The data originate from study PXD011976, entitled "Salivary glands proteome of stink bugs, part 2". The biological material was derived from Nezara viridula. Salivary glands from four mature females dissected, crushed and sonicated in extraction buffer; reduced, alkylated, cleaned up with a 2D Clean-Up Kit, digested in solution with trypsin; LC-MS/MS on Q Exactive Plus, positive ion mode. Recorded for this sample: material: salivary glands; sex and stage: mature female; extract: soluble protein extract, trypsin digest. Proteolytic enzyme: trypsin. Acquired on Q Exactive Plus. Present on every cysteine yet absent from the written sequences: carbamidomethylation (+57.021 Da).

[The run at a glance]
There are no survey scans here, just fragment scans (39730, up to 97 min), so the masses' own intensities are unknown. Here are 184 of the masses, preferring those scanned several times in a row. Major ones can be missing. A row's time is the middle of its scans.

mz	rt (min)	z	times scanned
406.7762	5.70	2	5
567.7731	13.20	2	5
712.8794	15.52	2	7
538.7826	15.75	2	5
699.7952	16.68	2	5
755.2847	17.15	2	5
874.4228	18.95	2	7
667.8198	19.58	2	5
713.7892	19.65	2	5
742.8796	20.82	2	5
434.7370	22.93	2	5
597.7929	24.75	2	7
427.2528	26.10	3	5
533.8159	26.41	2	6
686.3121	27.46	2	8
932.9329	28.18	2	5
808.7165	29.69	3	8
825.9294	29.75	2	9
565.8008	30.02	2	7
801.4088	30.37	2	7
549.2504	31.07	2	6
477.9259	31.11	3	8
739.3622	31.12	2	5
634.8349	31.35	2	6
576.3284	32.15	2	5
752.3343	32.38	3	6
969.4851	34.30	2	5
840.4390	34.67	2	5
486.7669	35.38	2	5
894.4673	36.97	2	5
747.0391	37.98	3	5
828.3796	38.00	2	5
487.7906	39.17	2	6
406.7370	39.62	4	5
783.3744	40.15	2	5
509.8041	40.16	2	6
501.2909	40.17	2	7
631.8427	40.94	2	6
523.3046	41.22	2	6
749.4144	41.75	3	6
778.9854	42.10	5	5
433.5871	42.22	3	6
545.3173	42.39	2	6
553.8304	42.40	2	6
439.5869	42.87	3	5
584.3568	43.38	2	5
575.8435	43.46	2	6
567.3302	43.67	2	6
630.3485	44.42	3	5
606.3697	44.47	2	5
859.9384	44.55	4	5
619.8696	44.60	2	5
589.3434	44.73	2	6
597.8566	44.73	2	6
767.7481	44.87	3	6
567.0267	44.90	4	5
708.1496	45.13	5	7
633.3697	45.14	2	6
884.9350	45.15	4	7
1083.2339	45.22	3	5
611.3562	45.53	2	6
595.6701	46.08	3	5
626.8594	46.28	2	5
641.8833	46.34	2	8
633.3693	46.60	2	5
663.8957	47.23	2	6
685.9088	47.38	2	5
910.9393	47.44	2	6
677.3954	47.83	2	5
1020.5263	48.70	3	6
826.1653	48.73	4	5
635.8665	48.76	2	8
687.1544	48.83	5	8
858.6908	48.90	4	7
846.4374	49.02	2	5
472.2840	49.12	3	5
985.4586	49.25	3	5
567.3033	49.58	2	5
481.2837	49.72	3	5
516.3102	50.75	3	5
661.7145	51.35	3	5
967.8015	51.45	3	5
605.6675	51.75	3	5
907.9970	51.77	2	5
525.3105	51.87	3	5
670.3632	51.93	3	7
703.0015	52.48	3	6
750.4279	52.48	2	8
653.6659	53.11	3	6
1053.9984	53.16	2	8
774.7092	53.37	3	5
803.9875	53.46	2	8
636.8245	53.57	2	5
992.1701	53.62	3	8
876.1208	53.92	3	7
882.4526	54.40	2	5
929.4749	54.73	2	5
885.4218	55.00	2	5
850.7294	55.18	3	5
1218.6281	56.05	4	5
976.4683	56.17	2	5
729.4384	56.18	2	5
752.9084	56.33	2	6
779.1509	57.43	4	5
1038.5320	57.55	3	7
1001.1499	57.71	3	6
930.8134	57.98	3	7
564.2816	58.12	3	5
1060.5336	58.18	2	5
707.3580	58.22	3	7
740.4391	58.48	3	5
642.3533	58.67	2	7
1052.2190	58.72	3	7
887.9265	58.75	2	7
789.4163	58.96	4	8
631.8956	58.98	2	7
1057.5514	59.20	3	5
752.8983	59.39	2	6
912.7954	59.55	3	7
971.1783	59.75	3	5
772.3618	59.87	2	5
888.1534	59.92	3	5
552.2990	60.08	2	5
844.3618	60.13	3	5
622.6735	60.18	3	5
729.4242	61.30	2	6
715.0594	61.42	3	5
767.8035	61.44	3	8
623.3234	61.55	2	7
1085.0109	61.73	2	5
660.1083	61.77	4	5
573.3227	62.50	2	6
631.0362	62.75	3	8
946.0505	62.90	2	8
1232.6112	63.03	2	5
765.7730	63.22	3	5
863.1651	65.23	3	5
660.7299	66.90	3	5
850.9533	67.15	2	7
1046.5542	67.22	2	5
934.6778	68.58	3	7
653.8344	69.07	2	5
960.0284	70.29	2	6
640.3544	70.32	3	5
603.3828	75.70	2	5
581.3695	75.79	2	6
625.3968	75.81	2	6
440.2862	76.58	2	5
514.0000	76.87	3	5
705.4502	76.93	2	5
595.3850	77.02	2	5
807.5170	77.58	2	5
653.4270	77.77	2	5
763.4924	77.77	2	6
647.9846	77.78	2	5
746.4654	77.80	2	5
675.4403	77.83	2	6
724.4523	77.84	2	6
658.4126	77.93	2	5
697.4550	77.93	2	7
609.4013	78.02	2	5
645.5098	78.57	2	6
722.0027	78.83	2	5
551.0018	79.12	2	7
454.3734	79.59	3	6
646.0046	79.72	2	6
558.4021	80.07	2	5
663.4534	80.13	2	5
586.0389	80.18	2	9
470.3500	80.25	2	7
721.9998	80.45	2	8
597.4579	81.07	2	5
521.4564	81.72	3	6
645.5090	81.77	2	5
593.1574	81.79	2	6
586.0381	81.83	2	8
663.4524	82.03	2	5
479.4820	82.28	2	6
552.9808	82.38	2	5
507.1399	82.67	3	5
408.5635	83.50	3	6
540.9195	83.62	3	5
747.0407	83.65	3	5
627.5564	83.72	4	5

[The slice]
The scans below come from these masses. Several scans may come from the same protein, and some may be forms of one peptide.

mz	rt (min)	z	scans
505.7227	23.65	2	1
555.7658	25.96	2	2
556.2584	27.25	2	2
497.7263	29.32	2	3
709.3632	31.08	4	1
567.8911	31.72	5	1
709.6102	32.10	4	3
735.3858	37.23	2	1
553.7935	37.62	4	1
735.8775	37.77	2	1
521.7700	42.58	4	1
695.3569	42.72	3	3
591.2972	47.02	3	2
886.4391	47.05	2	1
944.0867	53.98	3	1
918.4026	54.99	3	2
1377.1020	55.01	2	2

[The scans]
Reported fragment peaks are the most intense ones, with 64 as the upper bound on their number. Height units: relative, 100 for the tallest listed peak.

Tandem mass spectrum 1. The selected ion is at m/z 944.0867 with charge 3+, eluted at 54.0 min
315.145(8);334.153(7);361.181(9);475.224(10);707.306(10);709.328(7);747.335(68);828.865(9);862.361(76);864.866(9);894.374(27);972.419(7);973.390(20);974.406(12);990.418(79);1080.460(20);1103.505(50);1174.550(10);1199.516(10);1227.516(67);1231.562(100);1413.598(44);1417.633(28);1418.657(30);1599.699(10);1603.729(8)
Peak annotations: y3 +GER 361.181 | y4 +N 475.224 | y7 +GSQ 747.335 | y8 +D 862.361 | y9 +Q 990.418 | y10 +L 1103.505 | y11 +A 1174.550 | y12 +G 1231.562 | y13 +W 1417.633 | y13 2+ 709.328 | y14 +W 1603.729 | b8 894.374 | b9 +W 1080.460 | b10 +F 1227.516 | b11 +W 1413.598 | b11 2+ 707.306 | b12 +W 1599.699 | b13 2+ +G 828.865 | y9-H2O 972.419 | y9-NH3 973.390 | internal WGA 315.145 | internal WF 334.153
Leading candidate: PLHEMNGDWFWWGALQDGSQNGER
Posterior probability: 0.99
From: GH26 domain-containing protein (NEZAVI_LOCUS674, A0A9P0E386)

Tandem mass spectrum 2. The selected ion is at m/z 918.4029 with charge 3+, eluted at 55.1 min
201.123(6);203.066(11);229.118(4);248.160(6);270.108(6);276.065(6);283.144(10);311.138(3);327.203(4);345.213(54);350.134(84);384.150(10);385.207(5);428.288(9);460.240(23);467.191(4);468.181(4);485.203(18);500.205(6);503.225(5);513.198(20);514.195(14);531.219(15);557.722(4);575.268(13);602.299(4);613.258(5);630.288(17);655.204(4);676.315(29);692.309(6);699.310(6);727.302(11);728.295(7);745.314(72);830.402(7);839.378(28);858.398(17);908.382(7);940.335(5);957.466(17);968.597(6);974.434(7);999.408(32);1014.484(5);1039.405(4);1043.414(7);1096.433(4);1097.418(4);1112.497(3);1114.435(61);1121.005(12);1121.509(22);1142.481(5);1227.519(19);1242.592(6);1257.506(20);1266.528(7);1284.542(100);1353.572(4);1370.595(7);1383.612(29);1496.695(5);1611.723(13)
Peak annotations: y2 +TK 248.160 | y3 +P 345.213 | y4 +D 460.240 | y5 +D 575.268 | y6 +T 676.315 | y7 +Y 839.378 | y8 +C 999.408 | y8 2+ 500.205 | y9 +D 1114.435 | y9 2+ 557.722 | y10 +L 1227.519 | y11 +G 1284.542 | y12 +V 1383.612 | y12 2+ 692.309 | y13 +I 1496.695 | y14 +D 1611.723 | y20 2+ 1121.005 | b2 +SD 203.066 | b3 +F 350.134 | b4 +Y 513.198 | b9 1043.414 | b10 +V 1142.481 | b11 +D 1257.506 | b12 +I 1370.595 | y3-H2O 327.203 | y9-H2O 1096.433 | y9-NH3 1097.418 | y11-H2O 1266.528 | y20-NH3 2+ 1112.497 | b12-NH3 1353.572 | a4 485.203 | internal DI-CO 201.123 | internal DI 229.118 | internal PGD 270.108 | internal DC 276.065 | internal FY-CO 283.144 | internal FY 311.138 | internal PGDN 384.150 | internal DIVG 385.207 | internal PGDNF 531.219 | internal PGDNFV 630.288 | y20 2+ isotope 1121.509
Leading candidate: SDFYPGDNFVDIVGLDCYTDDPTK
Posterior probability: 0.99
From: GH26 domain-containing protein (NEZAVI_LOCUS674, A0A9P0E386)

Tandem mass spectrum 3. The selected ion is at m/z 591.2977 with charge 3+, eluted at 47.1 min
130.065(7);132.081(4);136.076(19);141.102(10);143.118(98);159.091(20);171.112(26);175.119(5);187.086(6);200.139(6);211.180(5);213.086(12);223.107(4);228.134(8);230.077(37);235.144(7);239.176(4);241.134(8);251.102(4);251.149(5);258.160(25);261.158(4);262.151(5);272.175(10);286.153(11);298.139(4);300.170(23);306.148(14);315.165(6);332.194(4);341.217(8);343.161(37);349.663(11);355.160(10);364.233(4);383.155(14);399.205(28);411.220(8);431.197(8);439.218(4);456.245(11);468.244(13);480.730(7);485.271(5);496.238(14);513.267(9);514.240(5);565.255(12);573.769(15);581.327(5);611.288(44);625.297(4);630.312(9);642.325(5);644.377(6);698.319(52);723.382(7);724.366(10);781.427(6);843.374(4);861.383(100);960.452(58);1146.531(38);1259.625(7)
Peak annotations: y1 +R 175.119 | y2 +S 262.151 | y3 +H 399.205 | y4 +D 514.240 | y5 +P 611.288 | y5 2+ 306.148 | y6 +S 698.319 | y6 2+ 349.663 | y7 +Y 861.383 | y7 2+ 431.197 | y8 +V 960.452 | y8 2+ 480.730 | y9 +W 1146.531 | y9 2+ 573.769 | y10 +L 1259.625 | y10 2+ 630.312 | b2 +GL 171.112 | b5 +DNL 513.267 | y7-H2O 843.374 | y9-NH3 2+ 565.255 | b4-NH3 383.155 | b5-NH3 496.238 | a2 143.118 | a5 485.271 | internal NL-CO 200.139 | internal PD 213.086 | internal YS-CO 223.107 | internal NL 228.134 | internal DN 230.077 | internal YS 251.102 | internal WV-CO 258.160 | internal LW-CO 272.175 | internal WV 286.153 | internal LW 300.170 | internal NLL 341.217 | internal LDN 343.161 | internal LDNL 456.245 | immonium Y 136.076 | immonium W 159.091
Leading candidate: GLDNLLWVYSPDHSR
Posterior probability: 0.99
From: GH26 domain-containing protein (NEZAVI_LOCUS674, A0A9P0E386)

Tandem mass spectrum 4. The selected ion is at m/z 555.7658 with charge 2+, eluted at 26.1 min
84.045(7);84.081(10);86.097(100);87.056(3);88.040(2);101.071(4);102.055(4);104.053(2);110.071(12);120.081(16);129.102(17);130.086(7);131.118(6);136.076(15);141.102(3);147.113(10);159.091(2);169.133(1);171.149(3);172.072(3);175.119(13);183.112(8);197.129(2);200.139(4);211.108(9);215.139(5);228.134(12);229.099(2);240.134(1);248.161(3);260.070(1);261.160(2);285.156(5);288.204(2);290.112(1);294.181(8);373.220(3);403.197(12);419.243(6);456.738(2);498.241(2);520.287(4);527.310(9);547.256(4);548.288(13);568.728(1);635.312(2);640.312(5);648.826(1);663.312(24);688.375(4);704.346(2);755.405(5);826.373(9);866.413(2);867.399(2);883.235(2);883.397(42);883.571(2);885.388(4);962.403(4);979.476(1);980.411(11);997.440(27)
Peak annotations: y1 +R 175.119 | y2 +I 288.204 | y3 +M 419.243 | y4 +E 548.288 | y5 +D 663.312 | y6 +Y 826.373 | y7 +G 883.397 | y8 +N 997.440 | b2 +IN 228.134 | b3 +G 285.156 | y8-NH3 980.411 | b2-NH3 211.108 | a2 200.139 | precursor-NH3 2+ 547.256 | internal NG 172.072 | immonium E-H2O 84.045 | immonium L/I 86.097 | immonium N 87.056 | immonium D 88.040 | immonium E 102.055 | immonium M 104.053 | immonium Y 136.076
Leading candidate: INGYDEMIR
Posterior probability: 0.99
From: GH26 domain-containing protein (NEZAVI_LOCUS674, A0A9P0E386)

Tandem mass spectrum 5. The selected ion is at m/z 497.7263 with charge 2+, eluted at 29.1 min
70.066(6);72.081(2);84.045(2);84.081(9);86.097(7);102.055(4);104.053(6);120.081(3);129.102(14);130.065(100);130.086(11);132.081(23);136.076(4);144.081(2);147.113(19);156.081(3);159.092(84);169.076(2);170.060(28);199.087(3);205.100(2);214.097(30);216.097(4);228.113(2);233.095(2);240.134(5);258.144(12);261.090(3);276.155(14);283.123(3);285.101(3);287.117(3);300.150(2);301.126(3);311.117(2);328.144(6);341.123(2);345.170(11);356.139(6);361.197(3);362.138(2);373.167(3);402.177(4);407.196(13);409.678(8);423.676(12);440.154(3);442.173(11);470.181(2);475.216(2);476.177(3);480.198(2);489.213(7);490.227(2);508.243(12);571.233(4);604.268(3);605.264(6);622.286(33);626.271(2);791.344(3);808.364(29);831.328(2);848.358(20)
Peak annotations: y1 +K 147.113 | y2 +E 276.155 | y3 +M 407.196 | y4 +T 508.243 | y5 +N 622.286 | y6 +W 808.364 | b2 +WW 373.167 | y1-H2O 129.102 | y1-NH3 130.086 | y2-H2O 258.144 | y5-NH3 605.264 | y6-NH3 791.344 | b3-NH3 470.181 | b4-NH3 571.233 | a2 345.170 | precursor-NH3 2+ 489.213 | internal TM-CO 205.100 | internal NT 216.097 | internal TM 233.095 | internal ME 261.090 | internal TME 362.138 | internal WNT 402.177 | internal NTME 476.177 | immonium E-H2O 84.045 | immonium K-NH3 84.081 | immonium E 102.055 | immonium M 104.053 | immonium W 159.092
Leading candidate: WWNTMEK
Posterior probability: 0.99
From: GH26 domain-containing protein (NEZAVI_LOCUS674, A0A9P0E386)

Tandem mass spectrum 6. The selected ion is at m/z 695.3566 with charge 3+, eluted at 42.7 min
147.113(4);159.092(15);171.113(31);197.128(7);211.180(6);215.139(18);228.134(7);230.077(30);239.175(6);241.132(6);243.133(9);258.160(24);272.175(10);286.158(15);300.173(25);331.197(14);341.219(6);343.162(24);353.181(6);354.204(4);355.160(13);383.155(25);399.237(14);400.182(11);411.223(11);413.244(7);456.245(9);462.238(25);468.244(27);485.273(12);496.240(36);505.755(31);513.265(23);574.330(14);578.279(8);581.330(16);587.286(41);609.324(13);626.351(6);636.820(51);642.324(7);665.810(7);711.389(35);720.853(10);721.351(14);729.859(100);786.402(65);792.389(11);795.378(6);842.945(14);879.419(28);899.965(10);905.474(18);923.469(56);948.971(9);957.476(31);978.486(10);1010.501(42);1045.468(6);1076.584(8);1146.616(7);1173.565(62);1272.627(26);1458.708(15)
Relative to scan 3, this peptide measures about 312.18 Da heavier. Shared peaks include scan 3's b2 and b5. Shifted by that mass, divided by the ion's charge: scan 3's y2 to 574.330 (y5 here), y3 to 711.389 (y6 here), y5 to 923.469 (y8 here), y5 2+ to 462.238 (y8 2+ here), y6 to 1010.501 (y9 here).
Peak annotations: y1 +K 147.113 | y3 +PS 331.197 | y5 +SR 574.330 | y6 +H 711.389 | y8 +PD 923.469 | y8 2+ 462.238 | y9 +S 1010.501 | y9 2+ 505.755 | y10 +Y 1173.565 | y10 2+ 587.286 | y11 +V 1272.627 | y11 2+ 636.820 | y12 +W 1458.708 | y12 2+ 729.859 | y13 2+ +L 786.402 | y14 2+ +L 842.945 | y15 2+ +N 899.965 | y16 2+ +D 957.476 | b2 +GL 171.113 | b4 +DN 400.182 | b5 +L 513.265 | b6 +L 626.351 | y10-H2O 2+ 578.279 | y12-H2O 2+ 720.853 | y12-NH3 2+ 721.351 | y16-NH3 2+ 948.971 | b4-NH3 383.155 | b5-NH3 496.240 | b6-NH3 609.324 | a5 485.273 | internal NL 228.134 | internal DN 230.077 | internal LW-CO 272.175 | internal LW 300.173 | internal NLL 341.219 | internal LDN 343.162 | internal LWV 399.237 | internal LDNL 456.245 | immonium W 159.092
Leading candidate: GLDNLLWVYSPDHSRPSK
Posterior probability: 0.99
From: GH26 domain-containing protein (NEZAVI_LOCUS674, A0A9P0E386)

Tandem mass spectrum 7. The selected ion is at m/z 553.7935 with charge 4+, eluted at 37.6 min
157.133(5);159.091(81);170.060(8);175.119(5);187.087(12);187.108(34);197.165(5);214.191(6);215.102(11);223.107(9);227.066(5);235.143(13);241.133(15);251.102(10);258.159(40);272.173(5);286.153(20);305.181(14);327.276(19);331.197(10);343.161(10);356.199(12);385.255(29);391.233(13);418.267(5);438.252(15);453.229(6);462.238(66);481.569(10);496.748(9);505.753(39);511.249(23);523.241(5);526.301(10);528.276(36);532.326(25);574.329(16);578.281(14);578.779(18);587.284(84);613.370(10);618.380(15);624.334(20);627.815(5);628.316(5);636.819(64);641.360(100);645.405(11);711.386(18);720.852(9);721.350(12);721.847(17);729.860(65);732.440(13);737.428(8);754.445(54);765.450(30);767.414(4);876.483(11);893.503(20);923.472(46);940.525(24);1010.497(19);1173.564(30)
Compared with scan 6, the neutral mass is about 128.10 Da heavier. Recurring here: scan 6's y8, y8 2+, y9, y9 2+, y10, y10 2+, y11 2+ and y12 2+. Moved by the same mass: scan 6's b4 to 528.276 (b5 here), b5 to 641.360 (b6 here), b6 to 754.445 (b7 here).
Peak annotations: y3 +PSK 331.197 | y5 +SR 574.329 | y6 +H 711.386 | y6 2+ 356.199 | y8 +PD 923.472 | y8 2+ 462.238 | y9 +S 1010.497 | y9 2+ 505.753 | y10 +Y 1173.564 | y10 2+ 587.284 | y11 2+ +V 636.819 | y12 2+ +W 729.860 | b5 528.276 | b6 +L 641.360 | b7 +L 754.445 | b8 +W 940.525 | y8-H2O 2+ 453.229 | y9-H2O 2+ 496.748 | y10-H2O 2+ 578.281 | y11-H2O 2+ 627.815 | y12-H2O 2+ 720.852 | y12-NH3 2+ 721.350 | b5-NH3 511.249 | b6-NH3 624.334 | a6 613.370 | internal YS-CO 223.107 | internal YS 251.102 | internal WV-CO 258.159 | internal WV 286.153 | internal LDN 343.161 | immonium W 159.091 | y10-H2O 2+ isotope 578.779 | y11-H2O 2+ isotope 628.316 | y12-NH3 2+ isotope 721.847
Leading candidate: KGLDNLLWVYSPDHSRPSK
Posterior probability: 0.99
From: GH26 domain-containing protein (NEZAVI_LOCUS674, A0A9P0E386)

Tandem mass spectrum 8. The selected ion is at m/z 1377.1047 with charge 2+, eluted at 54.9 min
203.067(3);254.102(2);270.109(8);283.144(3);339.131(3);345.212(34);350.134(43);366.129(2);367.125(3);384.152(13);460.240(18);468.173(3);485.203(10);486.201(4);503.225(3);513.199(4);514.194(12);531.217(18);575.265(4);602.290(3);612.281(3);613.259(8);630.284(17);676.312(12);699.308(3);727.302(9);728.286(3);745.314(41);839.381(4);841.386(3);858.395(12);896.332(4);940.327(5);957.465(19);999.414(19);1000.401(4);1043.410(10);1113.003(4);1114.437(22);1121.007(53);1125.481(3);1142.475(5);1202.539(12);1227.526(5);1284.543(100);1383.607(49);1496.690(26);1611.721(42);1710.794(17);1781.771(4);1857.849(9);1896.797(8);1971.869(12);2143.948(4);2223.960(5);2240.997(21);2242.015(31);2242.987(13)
The same neutral mass as scan 2, in a different charge state and at about the same time. Recurring here: that scan's y8, y9, y10, y11, y12, y13, y14 and y20 2+.
Peak annotations: y3 +PTK 345.212 | y4 +D 460.240 | y5 +D 575.265 | y6 +T 676.312 | y7 +Y 839.381 | y8 +C 999.414 | y9 +D 1114.437 | y10 +L 1227.526 | y11 +G 1284.543 | y12 +V 1383.607 | y13 +I 1496.690 | y14 +D 1611.721 | y15 +V 1710.794 | y16 +F 1857.849 | y17 +N 1971.869 | y19 +GD 2143.948 | y20 +P 2240.997 | y20 2+ 1121.007 | y21 2+ +Y 1202.539 | b2 +SD 203.067 | b3 +F 350.134 | b4 +Y 513.199 | b8 896.332 | b9 +F 1043.410 | b10 +V 1142.475 | y20-NH3 2223.960 | b17-H2O 1896.797 | a4 485.203 | internal PGD 270.109 | internal PGDN 384.152 | internal PGDNF 531.217 | internal PGDNFV 630.284 | y20 isotope 2242.015
Leading candidate: SDFYPGDNFVDIVGLDCYTDDPTK
Posterior probability: 0.99
From: GH26 domain-containing protein (NEZAVI_LOCUS674, A0A9P0E386)

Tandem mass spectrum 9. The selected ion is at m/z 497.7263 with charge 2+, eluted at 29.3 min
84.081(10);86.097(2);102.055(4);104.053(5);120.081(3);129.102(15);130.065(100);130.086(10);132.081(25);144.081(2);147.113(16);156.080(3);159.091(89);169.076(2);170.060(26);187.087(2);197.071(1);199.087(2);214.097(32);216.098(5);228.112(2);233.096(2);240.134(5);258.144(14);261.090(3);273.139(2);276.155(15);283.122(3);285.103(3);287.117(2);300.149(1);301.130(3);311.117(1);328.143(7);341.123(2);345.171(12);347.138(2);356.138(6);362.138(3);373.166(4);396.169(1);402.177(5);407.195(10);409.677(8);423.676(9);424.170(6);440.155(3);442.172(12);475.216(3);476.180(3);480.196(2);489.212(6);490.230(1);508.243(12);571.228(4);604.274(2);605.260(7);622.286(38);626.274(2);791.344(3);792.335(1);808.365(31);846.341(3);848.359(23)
The same precursor as scan 5 and at about the same time. Shared peaks include scan 5's b2, y1, y2, y3, y4, y5 and y6.
Peak annotations: y1 +K 147.113 | y2 +E 276.155 | y3 +M 407.195 | y4 +T 508.243 | y5 +N 622.286 | y6 +W 808.365 | b2 +WW 373.166 | y1-H2O 129.102 | y1-NH3 130.086 | y2-H2O 258.144 | y4-H2O 490.230 | y5-H2O 604.274 | y5-NH3 605.260 | y6-NH3 791.344 | y6-NH3 2+ 396.169 | b4-NH3 571.228 | a2 345.171 | precursor-NH3 2+ 489.212 | internal NT 216.098 | internal TM 233.096 | internal ME 261.090 | internal WN 301.130 | internal NTM 347.138 | internal TME 362.138 | internal WNT 402.177 | internal NTME 476.180 | immonium K-NH3 84.081 | immonium E 102.055 | immonium M 104.053 | immonium W 159.091
Leading candidate: WWNTMEK
Posterior probability: 0.99
From: GH26 domain-containing protein (NEZAVI_LOCUS674, A0A9P0E386)

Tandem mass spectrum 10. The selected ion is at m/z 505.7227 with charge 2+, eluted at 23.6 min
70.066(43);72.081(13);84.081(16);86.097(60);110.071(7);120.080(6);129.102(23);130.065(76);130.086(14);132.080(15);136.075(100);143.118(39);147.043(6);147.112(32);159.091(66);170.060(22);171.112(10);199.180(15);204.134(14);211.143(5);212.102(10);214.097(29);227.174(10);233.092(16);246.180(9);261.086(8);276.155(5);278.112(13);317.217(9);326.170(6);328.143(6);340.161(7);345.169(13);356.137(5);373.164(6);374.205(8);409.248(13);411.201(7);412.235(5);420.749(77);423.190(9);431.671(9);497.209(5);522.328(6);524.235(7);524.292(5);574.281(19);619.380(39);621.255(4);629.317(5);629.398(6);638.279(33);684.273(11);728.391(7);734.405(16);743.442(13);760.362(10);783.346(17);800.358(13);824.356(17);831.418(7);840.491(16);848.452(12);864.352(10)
Relative to scan 5, the neutral mass is about 15.99 Da heavier. Shared peaks include scan 5's b2, y1 and y2. Shifted by that mass: that scan's y3 to 423.190, y4 to 524.235, y5 to 638.279, y6 to 824.356.
Peak annotations: y1 +K 147.112 | y2 +E 276.155 | y3 +M[Oxidation] 423.190 | y4 +T 524.235 | y5 +N 638.279 | y6 +W 824.356 | b2 +WW 373.164 | y1-H2O 129.102 | y1-NH3 130.086 | y5-CH4SO 574.281 | y5-NH3 621.255 | y6-CH4SO 760.362 | a2 345.169 | precursor-NH3 2+ 497.209 | immonium K-NH3 84.081 | immonium W 159.091
Leading candidate: WWNTM[Oxidation]EK
Posterior probability: 0.99
From: GH26 domain-containing protein (NEZAVI_LOCUS674, A0A9P0E386)
Apparently also in the isolation window: YNDPIYVK, 2+, precursor 506.26. Ions: y2 246.180 | b2 278.112 | y4 522.328 | y5 619.380 | y6 734.405 | y7 848.452

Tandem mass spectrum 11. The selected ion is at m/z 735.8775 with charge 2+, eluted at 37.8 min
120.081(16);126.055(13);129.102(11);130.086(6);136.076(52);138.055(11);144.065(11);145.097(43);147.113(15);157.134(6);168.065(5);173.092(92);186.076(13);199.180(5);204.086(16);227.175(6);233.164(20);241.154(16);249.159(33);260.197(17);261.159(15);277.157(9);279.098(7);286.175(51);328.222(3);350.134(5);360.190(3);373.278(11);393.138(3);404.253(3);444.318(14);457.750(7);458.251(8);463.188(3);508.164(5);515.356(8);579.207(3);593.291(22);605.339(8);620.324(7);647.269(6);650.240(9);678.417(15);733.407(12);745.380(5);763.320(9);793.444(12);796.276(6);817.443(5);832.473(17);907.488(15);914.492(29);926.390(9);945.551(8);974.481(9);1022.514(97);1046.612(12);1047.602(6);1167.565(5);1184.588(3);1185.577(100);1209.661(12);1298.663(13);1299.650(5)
Peak annotations: y1 +K 147.113 | y2 +L 260.197 | y3 +I 373.278 | y4 +A 444.318 | y5 +A 515.356 | y6 +Y 678.417 | y7 +D 793.444 | y8 +N 907.488 | y9 +N[Deamidated] 1022.514 | y10 +Y 1185.577 | y10 2+ 593.291 | y11 +I 1298.663 | b2 +TA 173.092 | b3 +I 286.175 | y1-H2O 129.102 | y1-NH3 130.086 | y10-H2O 1167.565 | a2 145.097 | internal IL-CO 199.180 | internal IL 227.175 | internal IY-CO 249.159 | internal IY 277.157 | internal YN[Deamidated] 279.098 | internal DYA 350.134 | internal YN[Deamidated]N 393.138 | internal YN[Deamidated]ND 508.164 | immonium Y 136.076
Leading candidate: TAIYN[Deamidated]NDYAAILK
Posterior probability: 0.99
From: GH26 domain-containing protein (NEZAVI_LOCUS674, A0A9P0E386)

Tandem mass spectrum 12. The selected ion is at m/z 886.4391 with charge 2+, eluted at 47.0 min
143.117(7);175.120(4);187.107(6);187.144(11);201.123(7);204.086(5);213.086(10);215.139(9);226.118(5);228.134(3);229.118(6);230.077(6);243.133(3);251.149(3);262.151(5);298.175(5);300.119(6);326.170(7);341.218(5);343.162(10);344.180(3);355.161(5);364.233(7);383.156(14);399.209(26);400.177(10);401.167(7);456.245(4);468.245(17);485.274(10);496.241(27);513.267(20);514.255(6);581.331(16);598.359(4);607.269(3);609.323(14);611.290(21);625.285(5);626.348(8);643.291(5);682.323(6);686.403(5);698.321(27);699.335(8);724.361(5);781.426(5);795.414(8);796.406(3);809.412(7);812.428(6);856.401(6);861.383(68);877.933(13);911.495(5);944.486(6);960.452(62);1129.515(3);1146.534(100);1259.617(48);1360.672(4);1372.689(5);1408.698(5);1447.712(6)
Same neutral mass as scan 3, in a different charge state and at about the same time. Shared peaks include that scan's y2, y3, y5, y6, y7, y8, y9 and y10.
Peak annotations: y1 +R 175.120 | y2 +S 262.151 | y3 +H 399.209 | y5 +PD 611.290 | y6 +S 698.321 | y7 +Y 861.383 | y8 +V 960.452 | y9 +W 1146.534 | y10 +L 1259.617 | y11 +L 1372.689 | b4 400.177 | b5 +L 513.267 | b6 +L 626.348 | b7 +W 812.428 | b8 +V 911.495 | y9-NH3 1129.515 | b4-NH3 383.156 | b5-NH3 496.241 | b6-NH3 609.323 | a2 143.117 | a5 485.274 | a6 598.359 | precursor-NH3 2+ 877.933 | internal LD-CO 201.123 | internal PD 213.086 | internal NL 228.134 | internal LD 229.118 | internal DN 230.077 | internal SPD 300.119 | internal NLL 341.218 | internal LDN 343.162 | internal LDNL 456.245
Leading candidate: GLDNLLWVYSPDHSR
Posterior probability: 0.99
From: GH26 domain-containing protein (NEZAVI_LOCUS674, A0A9P0E386)

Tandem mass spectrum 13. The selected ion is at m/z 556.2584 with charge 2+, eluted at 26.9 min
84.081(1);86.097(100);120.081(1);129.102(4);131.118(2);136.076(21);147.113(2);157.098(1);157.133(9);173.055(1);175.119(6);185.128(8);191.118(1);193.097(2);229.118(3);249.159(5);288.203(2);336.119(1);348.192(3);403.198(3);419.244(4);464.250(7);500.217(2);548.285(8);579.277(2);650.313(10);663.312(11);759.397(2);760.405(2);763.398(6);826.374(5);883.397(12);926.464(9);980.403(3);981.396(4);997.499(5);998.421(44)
Relative to scan 4, the neutral mass is about 0.99 Da heavier. Recurring here: that scan's y1, y2, y3, y4, y5, y6 and y7. Shifted by that mass: scan 4's b2 to 229.118, y8 to 998.421.
Peak annotations: y1 +R 175.119 | y2 +I 288.203 | y3 +M 419.244 | y4 +E 548.285 | y5 +D 663.312 | y6 +Y 826.374 | y7 +G 883.397 | y8 +N[Deamidated] 998.421 | b2 +IN[Deamidated] 229.118 | y8-NH3 981.396 | internal N[Deamidated]G 173.055 | internal N[Deamidated]GY 336.119 | immonium L/I 86.097 | immonium Y 136.076
Leading candidate: IN[Deamidated]GYDEMIR
Posterior probability: 0.99
From: GH26 domain-containing protein (NEZAVI_LOCUS674, A0A9P0E386)

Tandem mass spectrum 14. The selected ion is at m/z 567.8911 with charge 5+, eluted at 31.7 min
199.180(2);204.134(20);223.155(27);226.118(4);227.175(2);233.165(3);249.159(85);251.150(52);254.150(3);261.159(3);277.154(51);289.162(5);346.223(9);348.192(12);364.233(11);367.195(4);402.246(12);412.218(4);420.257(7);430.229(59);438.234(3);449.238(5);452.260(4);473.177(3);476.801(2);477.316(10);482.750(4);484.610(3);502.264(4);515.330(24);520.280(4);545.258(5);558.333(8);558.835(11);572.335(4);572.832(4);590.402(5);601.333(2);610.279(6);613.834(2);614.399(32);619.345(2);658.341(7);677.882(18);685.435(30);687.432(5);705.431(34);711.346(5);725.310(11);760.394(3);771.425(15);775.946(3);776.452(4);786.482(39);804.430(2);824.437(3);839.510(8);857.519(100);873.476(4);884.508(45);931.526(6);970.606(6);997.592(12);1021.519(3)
Peak annotations: nothing assigned
Leading candidate: unknown

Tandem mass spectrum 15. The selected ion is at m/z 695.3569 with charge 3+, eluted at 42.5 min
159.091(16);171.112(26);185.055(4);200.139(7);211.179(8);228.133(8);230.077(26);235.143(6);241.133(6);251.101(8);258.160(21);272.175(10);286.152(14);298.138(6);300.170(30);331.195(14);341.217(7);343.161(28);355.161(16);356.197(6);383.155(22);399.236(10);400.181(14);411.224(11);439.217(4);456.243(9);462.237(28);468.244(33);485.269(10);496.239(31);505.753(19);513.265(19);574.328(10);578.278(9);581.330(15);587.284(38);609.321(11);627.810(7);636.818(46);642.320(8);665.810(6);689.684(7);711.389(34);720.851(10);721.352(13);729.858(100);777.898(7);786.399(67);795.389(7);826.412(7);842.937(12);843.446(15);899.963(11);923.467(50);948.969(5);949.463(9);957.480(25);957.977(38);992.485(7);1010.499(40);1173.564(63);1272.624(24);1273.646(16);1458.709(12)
Same precursor as scan 6 and at about the same time. Recurring here: scan 6's y11, y11 2+, y12, y12 2+, y13 2+, y14 2+, y15 2+ and y16 2+.
Peak annotations: y3 +PSK 331.195 | y5 +SR 574.328 | y6 +H 711.389 | y6 2+ 356.197 | y7 +D 826.412 | y8 +P 923.467 | y8 2+ 462.237 | y9 +S 1010.499 | y9 2+ 505.753 | y10 +Y 1173.564 | y10 2+ 587.284 | y11 +V 1272.624 | y11 2+ 636.818 | y12 +W 1458.709 | y12 2+ 729.858 | y13 2+ +L 786.399 | y14 2+ +L 842.937 | y15 2+ +N 899.963 | y16 2+ +D 957.480 | b2 +GL 171.112 | b4 +DN 400.181 | b5 +L 513.265 | y9-H2O 992.485 | y10-H2O 2+ 578.278 | y11-H2O 2+ 627.810 | y12-H2O 2+ 720.851 | y16-NH3 2+ 948.969 | b4-NH3 383.155 | b5-NH3 496.239 | b6-NH3 609.321 | a5 485.269 | precursor-NH3 3+ 689.684 | internal NL-CO 200.139 | internal NL 228.133 | internal DN 230.077 | internal YS 251.101 | internal WV-CO 258.160 | internal LW-CO 272.175 | internal WV 286.152 | internal LW 300.170 | internal NLL 341.217 | internal LDN 343.161 | internal LWV 399.236 | internal LDNL 456.243 | immonium W 159.091 | y12-H2O 2+ isotope 721.352 | y16-NH3 2+ isotope 949.463 | y16 2+ isotope 957.977
Leading candidate: GLDNLLWVYSPDHSRPSK
Posterior probability: 0.99
From: GH26 domain-containing protein (NEZAVI_LOCUS674, A0A9P0E386)

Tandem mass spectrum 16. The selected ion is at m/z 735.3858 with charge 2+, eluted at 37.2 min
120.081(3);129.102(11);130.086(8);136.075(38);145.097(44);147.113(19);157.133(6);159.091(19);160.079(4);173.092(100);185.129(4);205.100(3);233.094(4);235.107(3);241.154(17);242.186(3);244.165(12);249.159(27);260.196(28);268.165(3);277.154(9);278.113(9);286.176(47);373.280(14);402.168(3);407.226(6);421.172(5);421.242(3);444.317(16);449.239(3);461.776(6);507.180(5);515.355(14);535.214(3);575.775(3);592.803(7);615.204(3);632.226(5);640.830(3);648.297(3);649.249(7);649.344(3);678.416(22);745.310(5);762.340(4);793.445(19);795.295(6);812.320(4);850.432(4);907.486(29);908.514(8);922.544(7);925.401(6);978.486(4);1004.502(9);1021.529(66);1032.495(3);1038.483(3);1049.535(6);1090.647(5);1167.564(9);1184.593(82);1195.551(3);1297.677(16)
Against scan 11, the neutral mass is about 0.98 Da lighter. The peaks in common include that scan's y1, y2, y3, y4, y5, y6, y7 and y8. Moved by the same mass, divided by the ion's charge: that scan's y9 to 1021.529, y10 to 1184.593, y10 2+ to 592.803, y11 to 1297.677.
Peak annotations: y1 +K 147.113 | y2 +L 260.196 | y3 +I 373.280 | y4 +A 444.317 | y5 +A 515.355 | y6 +Y 678.416 | y7 +D 793.445 | y8 +N 907.486 | y9 +N 1021.529 | y10 +Y 1184.593 | y10 2+ 592.803 | y11 +I 1297.677 | y11 2+ 649.344 | b2 +TA 173.092 | b3 +I 286.176 | b4 +Y 449.239 | y1-H2O 129.102 | y1-NH3 130.086 | y2-H2O 242.186 | y9-NH3 1004.502 | y10-NH3 1167.564 | y11-NH3 2+ 640.830 | b3-H2O 268.165 | a2 145.097 | a4 421.242 | internal AI-CO 157.133 | internal AI 185.129 | internal YA 235.107 | internal IY-CO 249.159 | internal IY 277.154 | internal YN 278.113 | internal DYAA 421.172 | internal YNND 507.180 | immonium Y 136.075
Leading candidate: TAIYNNDYAAILK
Posterior probability: 0.99
From: GH26 domain-containing protein (NEZAVI_LOCUS674, A0A9P0E386)

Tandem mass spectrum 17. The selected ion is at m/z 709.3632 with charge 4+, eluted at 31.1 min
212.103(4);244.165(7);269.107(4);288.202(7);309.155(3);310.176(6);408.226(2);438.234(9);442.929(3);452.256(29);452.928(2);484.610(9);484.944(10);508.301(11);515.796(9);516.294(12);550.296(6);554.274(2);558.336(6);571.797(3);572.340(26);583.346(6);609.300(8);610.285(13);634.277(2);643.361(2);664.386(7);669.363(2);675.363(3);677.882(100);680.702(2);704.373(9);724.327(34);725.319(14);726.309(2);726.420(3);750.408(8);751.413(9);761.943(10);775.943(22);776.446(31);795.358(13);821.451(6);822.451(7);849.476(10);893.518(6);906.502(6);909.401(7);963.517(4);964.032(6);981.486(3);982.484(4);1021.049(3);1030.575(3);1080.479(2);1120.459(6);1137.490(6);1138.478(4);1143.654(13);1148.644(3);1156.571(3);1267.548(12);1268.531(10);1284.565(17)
Peak annotations: y2 +YK 310.176 | y4 +GA 438.234 | y6 +GN 609.300 | y7 +N[Deamidated] 724.327 | y8 +A 795.358 | y9 +N 909.401 | y11 +GN 1080.479 | y12 +G 1137.490 | y13 +F 1284.565 | b9 893.518 | b10 +H 1030.575 | b10 2+ 515.796 | b11 +L 1143.654 | b11 2+ 572.340 | b13 2+ +PN 677.882 | b13 3+ 452.256 | b14 2+ +P 726.420 | b14 3+ 484.610 | b15 2+ +V 775.943 | b16 2+ +F 849.476 | b18 2+ +GG 906.502 | b19 2+ +N 963.517 | b20 3+ +N 680.702 | b21 3+ +A 704.373 | y12-NH3 1120.459 | y13-NH3 1267.548 | y13-NH3 2+ 634.277 | b13-NH3 2+ 669.363 | internal PN 212.103 | internal PNP 309.155 | internal PNPV 408.226 | b14 3+ isotope 484.944 | b15 2+ isotope 776.446
Leading candidate: KGGIITVSHHLPNPVFGGNNAN[Deamidated]GNGAYK
Posterior probability: 0.55
Close rivals: KGGIITVSHHLPNPVFGGNNANGN[Deamidated]GAYK [0.45]
The site of the modification is ambiguous.
From: GH26 domain-containing protein (NEZAVI_LOCUS674, A0A9P0E386)

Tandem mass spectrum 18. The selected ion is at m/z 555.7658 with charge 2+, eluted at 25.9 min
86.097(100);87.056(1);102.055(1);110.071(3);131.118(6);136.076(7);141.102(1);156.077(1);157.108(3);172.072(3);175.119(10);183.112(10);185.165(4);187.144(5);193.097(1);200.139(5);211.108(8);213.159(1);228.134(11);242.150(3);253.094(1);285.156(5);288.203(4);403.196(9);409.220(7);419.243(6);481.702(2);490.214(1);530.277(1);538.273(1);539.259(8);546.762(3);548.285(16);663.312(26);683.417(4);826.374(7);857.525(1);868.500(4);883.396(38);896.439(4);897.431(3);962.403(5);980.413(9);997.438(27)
The same precursor as scan 4 and at about the same time. The peaks in common include that scan's y1, y2, y3, y4, y5, y6, y7 and y8.
Peak annotations: y1 +R 175.119 | y2 +I 288.203 | y3 +M 419.243 | y4 +E 548.285 | y5 +D 663.312 | y6 +Y 826.374 | y7 +G 883.396 | y8 +N 997.438 | b2 +IN 228.134 | b3 +G 285.156 | y1-H2O 157.108 | y4-H2O 530.277 | y8-NH3 980.413 | y8-H2O 2+ 490.214 | b2-NH3 211.108 | a2 200.139 | precursor-H2O 2+ 546.762 | internal NG 172.072 | immonium L/I 86.097 | immonium N 87.056 | immonium E 102.055 | immonium Y 136.076
Leading candidate: INGYDEMIR
Posterior probability: 0.99
From: GH26 domain-containing protein (NEZAVI_LOCUS674, A0A9P0E386)

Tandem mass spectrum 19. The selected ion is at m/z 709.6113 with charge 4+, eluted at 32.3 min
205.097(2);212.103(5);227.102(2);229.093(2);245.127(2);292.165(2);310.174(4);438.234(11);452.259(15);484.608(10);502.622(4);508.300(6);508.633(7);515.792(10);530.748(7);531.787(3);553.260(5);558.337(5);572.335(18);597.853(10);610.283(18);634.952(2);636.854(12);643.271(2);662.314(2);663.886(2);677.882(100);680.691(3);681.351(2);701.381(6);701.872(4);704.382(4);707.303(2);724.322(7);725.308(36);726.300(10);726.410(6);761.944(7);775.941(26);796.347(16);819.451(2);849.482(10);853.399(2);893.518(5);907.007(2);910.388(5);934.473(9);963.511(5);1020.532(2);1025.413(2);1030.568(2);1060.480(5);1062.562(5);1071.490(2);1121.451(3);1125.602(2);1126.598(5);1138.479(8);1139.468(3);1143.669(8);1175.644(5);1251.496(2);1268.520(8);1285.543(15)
Peak annotations: y2 +YK 310.174 | y4 +GA 438.234 | y5 +N[Deamidated] 553.260 | y6 +G 610.283 | y7 +N 724.322 | b9 893.518 | b10 +H 1030.568 | b10 2+ 515.792 | b11 +L 1143.669 | b11 2+ 572.335 | b13 2+ +PN 677.882 | b13 3+ 452.259 | b14 2+ +P 726.410 | b14 3+ 484.608 | b15 2+ +V 775.941 | b16 2+ +F 849.482 | b19 2+ +GGN 963.511 | b20 2+ +N 1020.532 | b20 3+ 680.691 | b21 3+ +A 704.382 | y2-H2O 292.165 | y7-NH3 707.303 | internal FG 205.097 | internal PN 212.103 | internal NN 229.093
Leading candidate: KGGIITVSHHLPNPVFGGNNANGN[Deamidated]GAYK via the M+1 peak
Posterior probability: 0.90
From: GH26 domain-containing protein (NEZAVI_LOCUS674, A0A9P0E386)

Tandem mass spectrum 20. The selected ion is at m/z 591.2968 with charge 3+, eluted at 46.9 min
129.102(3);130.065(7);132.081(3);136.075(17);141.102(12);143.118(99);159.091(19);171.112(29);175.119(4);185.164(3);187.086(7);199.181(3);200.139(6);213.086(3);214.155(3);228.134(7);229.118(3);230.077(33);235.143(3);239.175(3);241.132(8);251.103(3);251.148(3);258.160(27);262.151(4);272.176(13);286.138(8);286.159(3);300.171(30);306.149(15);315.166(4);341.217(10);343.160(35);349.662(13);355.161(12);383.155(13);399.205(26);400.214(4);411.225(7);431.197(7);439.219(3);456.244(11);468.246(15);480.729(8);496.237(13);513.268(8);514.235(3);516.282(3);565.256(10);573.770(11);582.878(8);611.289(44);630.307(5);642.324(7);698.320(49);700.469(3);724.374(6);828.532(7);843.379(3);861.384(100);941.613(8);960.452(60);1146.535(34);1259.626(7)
The same precursor as scan 3 and at about the same time. Shared peaks include scan 3's y7, y7 2+, y8, y8 2+, y9, y9 2+, y10 and y10 2+.
Peak annotations: y1 +R 175.119 | y2 +S 262.151 | y3 +H 399.205 | y4 +D 514.235 | y5 +P 611.289 | y5 2+ 306.149 | y6 +S 698.320 | y6 2+ 349.662 | y7 +Y 861.384 | y7 2+ 431.197 | y8 +V 960.452 | y8 2+ 480.729 | y9 +W 1146.535 | y9 2+ 573.770 | y10 +L 1259.626 | y10 2+ 630.307 | b2 +GL 171.112 | b3 +D 286.138 | b5 +NL 513.268 | y7-H2O 843.379 | y9-NH3 2+ 565.256 | b4-NH3 383.155 | b5-NH3 496.237 | a2 143.118 | internal NL-CO 200.139 | internal PD 213.086 | internal NL 228.134 | internal LD 229.118 | internal DN 230.077 | internal YS 251.103 | internal LW-CO 272.176 | internal LW 300.171 | internal NLL 341.217 | internal LDN 343.160 | internal LDNL 456.244 | immonium Y 136.075 | immonium W 159.091
Leading candidate: GLDNLLWVYSPDHSR
Posterior probability: 0.99
From: GH26 domain-containing protein (NEZAVI_LOCUS674, A0A9P0E386)

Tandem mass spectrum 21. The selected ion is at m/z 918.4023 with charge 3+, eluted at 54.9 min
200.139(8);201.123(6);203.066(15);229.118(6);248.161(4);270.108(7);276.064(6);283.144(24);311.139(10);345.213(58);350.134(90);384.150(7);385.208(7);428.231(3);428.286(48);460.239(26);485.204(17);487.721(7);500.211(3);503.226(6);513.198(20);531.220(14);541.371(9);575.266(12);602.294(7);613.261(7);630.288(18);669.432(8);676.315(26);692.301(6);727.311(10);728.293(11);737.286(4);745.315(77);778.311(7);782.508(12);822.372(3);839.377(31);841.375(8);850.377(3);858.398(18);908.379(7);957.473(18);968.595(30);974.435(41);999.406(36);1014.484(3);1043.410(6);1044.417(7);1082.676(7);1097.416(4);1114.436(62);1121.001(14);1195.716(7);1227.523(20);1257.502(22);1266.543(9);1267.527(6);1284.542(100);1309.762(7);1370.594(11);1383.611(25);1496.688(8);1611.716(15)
The same precursor as scan 2 and at about the same time. The peaks in common include scan 2's y9, y10, y11, y12, y12 2+, y13, y14 and y20 2+.
Peak annotations: y2 +TK 248.161 | y3 +P 345.213 | y4 +D 460.239 | y5 +D 575.266 | y6 +T 676.315 | y7 +Y 839.377 | y8 +C 999.406 | y8 2+ 500.211 | y9 +D 1114.436 | y10 +L 1227.523 | y11 +G 1284.542 | y12 +V 1383.611 | y12 2+ 692.301 | y13 +I 1496.688 | y14 +D 1611.716 | y20 2+ 1121.001 | b2 +SD 203.066 | b3 +F 350.134 | b4 +Y 513.198 | b9 1043.410 | b11 +VD 1257.502 | b12 +I 1370.594 | y9-NH3 1097.416 | y11-H2O 1266.543 | y11-NH3 1267.527 | a4 485.204 | internal DI-CO 201.123 | internal DI 229.118 | internal PGD 270.108 | internal DC 276.064 | internal FY-CO 283.144 | internal FY 311.139 | internal PGDN 384.150 | internal DIVG 385.208 | internal PGDNF 531.220 | internal PGDNFV 630.288 | b9 isotope 1044.417
Leading candidate: SDFYPGDNFVDIVGLDCYTDDPTK
Posterior probability: 0.99
From: GH26 domain-containing protein (NEZAVI_LOCUS674, A0A9P0E386)

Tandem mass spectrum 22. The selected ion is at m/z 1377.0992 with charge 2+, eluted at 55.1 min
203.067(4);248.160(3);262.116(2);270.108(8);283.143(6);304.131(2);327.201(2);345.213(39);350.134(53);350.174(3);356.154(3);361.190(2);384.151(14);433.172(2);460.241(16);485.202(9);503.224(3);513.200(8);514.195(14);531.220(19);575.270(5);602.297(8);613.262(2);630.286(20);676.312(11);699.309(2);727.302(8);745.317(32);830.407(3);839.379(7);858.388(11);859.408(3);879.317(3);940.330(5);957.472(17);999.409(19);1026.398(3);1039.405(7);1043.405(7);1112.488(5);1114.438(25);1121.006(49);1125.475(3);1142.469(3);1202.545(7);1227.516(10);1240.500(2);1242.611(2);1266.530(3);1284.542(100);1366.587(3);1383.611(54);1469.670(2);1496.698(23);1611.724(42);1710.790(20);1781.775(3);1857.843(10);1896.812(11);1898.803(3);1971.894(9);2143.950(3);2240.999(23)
Same neutral mass as scan 21, in a different charge state and at about the same time. The peaks in common include that scan's y8, y9, y10, y11, y12, y13, y14 and y20 2+.
Peak annotations: y2 +TK 248.160 | y3 +P 345.213 | y4 +D 460.241 | y5 +D 575.270 | y6 +T 676.312 | y7 +Y 839.379 | y8 +C 999.409 | y9 +D 1114.438 | y10 +L 1227.516 | y11 +G 1284.542 | y12 +V 1383.611 | y13 +I 1496.698 | y14 +D 1611.724 | y15 +V 1710.790 | y16 +F 1857.843 | y17 +N 1971.894 | y19 +GD 2143.950 | y20 +P 2240.999 | y20 2+ 1121.006 | y21 2+ +Y 1202.545 | b2 +SD 203.067 | b3 +F 350.134 | b4 +Y 513.200 | b9 1043.405 | b10 +V 1142.469 | b13 +DIV 1469.670 | y3-H2O 327.201 | y11-H2O 1266.530 | y12-NH3 1366.587 | y20-NH3 2+ 1112.488 | b8-NH3 879.317 | b17-H2O 1896.812 | a4 485.202 | internal NF 262.116 | internal PGD 270.108 | internal NFV 361.190 | internal PGDN 384.151 | internal YPGD 433.172 | internal PGDNF 531.220 | internal PGDNFV 630.286
Leading candidate: SDFYPGDNFVDIVGLDCYTDDPTK
Posterior probability: 0.99
From: GH26 domain-containing protein (NEZAVI_LOCUS674, A0A9P0E386)

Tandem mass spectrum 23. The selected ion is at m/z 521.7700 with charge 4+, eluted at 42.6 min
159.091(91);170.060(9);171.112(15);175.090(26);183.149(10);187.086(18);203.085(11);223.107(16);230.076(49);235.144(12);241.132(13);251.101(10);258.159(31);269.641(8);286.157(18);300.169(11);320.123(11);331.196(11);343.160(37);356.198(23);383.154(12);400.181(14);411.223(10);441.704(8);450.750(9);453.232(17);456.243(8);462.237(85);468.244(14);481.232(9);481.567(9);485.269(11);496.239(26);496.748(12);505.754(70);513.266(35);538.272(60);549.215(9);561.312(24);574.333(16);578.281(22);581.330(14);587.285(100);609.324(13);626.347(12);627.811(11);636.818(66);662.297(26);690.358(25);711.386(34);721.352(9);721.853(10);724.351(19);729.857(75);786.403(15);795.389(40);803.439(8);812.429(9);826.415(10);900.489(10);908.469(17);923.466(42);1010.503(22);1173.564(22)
The same neutral mass as scan 15, in a different charge state and at about the same time. Recurring here: scan 15's y8 2+, y9, y9 2+, y10, y10 2+, y11 2+, y12 2+ and y13 2+.
Peak annotations: y3 +PSK 331.196 | y5 +SR 574.333 | y6 +H 711.386 | y6 2+ 356.198 | y7 +D 826.415 | y8 +P 923.466 | y8 2+ 462.237 | y9 +S 1010.503 | y9 2+ 505.754 | y10 +Y 1173.564 | y10 2+ 587.285 | y11 2+ +V 636.818 | y12 2+ +W 729.857 | y13 2+ +L 786.403 | b2 +GL 171.112 | b4 +DN 400.181 | b5 +L 513.266 | b6 +L 626.347 | b7 +W 812.429 | y8-H2O 2+ 453.232 | y9-H2O 2+ 496.748 | y10-H2O 2+ 578.281 | y11-H2O 2+ 627.811 | y12-NH3 2+ 721.352 | b4-NH3 383.154 | b5-NH3 496.239 | b6-NH3 609.324 | a5 485.269 | internal YS-CO 223.107 | internal DN 230.076 | internal YS 251.101 | internal WV-CO 258.159 | internal WV 286.157 | internal LW 300.169 | internal LDN 343.160 | internal LDNL 456.243 | immonium W 159.091 | y12-NH3 2+ isotope 721.853
Leading candidate: GLDNLLWVYSPDHSRPSK
Posterior probability: 0.99
From: GH26 domain-containing protein (NEZAVI_LOCUS674, A0A9P0E386)
Apparently also in the isolation window: MANGFMLAWPHER, 3+, precursor 520.58. Ions: b2 203.085 | y4 538.272 | y5 724.351 | y6 795.389 | y7 908.469

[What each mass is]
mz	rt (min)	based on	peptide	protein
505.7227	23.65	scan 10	WWNTM[Oxidation]EK	GH26 domain-containing protein (A0A9P0E386)
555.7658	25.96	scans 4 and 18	INGYDEMIR	GH26 domain-containing protein (A0A9P0E386)
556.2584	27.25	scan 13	IN[Deamidated]GYDEMIR	GH26 domain-containing protein (A0A9P0E386)
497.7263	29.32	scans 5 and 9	WWNTMEK	GH26 domain-containing protein (A0A9P0E386)
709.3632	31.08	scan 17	KGGIITVSHHLPNPVFGGNNAN[Deamidated]GNGAYK (site uncertain)	GH26 domain-containing protein (A0A9P0E386)
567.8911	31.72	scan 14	unlabelled	-
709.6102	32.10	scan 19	KGGIITVSHHLPNPVFGGNNANGN[Deamidated]GAYK via the M+1 peak	GH26 domain-containing protein (A0A9P0E386)
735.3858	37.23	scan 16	TAIYNNDYAAILK	GH26 domain-containing protein (A0A9P0E386)
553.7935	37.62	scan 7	KGLDNLLWVYSPDHSRPSK	GH26 domain-containing protein (A0A9P0E386)
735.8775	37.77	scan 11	TAIYN[Deamidated]NDYAAILK	GH26 domain-containing protein (A0A9P0E386)
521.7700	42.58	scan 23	GLDNLLWVYSPDHSRPSK	GH26 domain-containing protein (A0A9P0E386)
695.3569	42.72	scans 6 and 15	GLDNLLWVYSPDHSRPSK	GH26 domain-containing protein (A0A9P0E386)
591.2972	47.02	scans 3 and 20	GLDNLLWVYSPDHSR	GH26 domain-containing protein (A0A9P0E386)
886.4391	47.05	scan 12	GLDNLLWVYSPDHSR	GH26 domain-containing protein (A0A9P0E386)
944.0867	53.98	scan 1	PLHEMNGDWFWWGALQDGSQNGER	GH26 domain-containing protein (A0A9P0E386)
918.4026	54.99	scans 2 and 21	SDFYPGDNFVDIVGLDCYTDDPTK	GH26 domain-containing protein (A0A9P0E386)
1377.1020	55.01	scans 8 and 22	SDFYPGDNFVDIVGLDCYTDDPTK	GH26 domain-containing protein (A0A9P0E386)

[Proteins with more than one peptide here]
- Scans 1, 2, 3, 4, 5, 6, 7, 8, 9, 10, 11, 12, 13, 15, 16, 17, 18, 19, 20, 21, 22 and 23: 9 peptides of GH26 domain-containing protein (NEZAVI_LOCUS674, A0A9P0E386). These scans cover residues 114-154, 163-169, 188-211 and 229-280 of its 351 residues.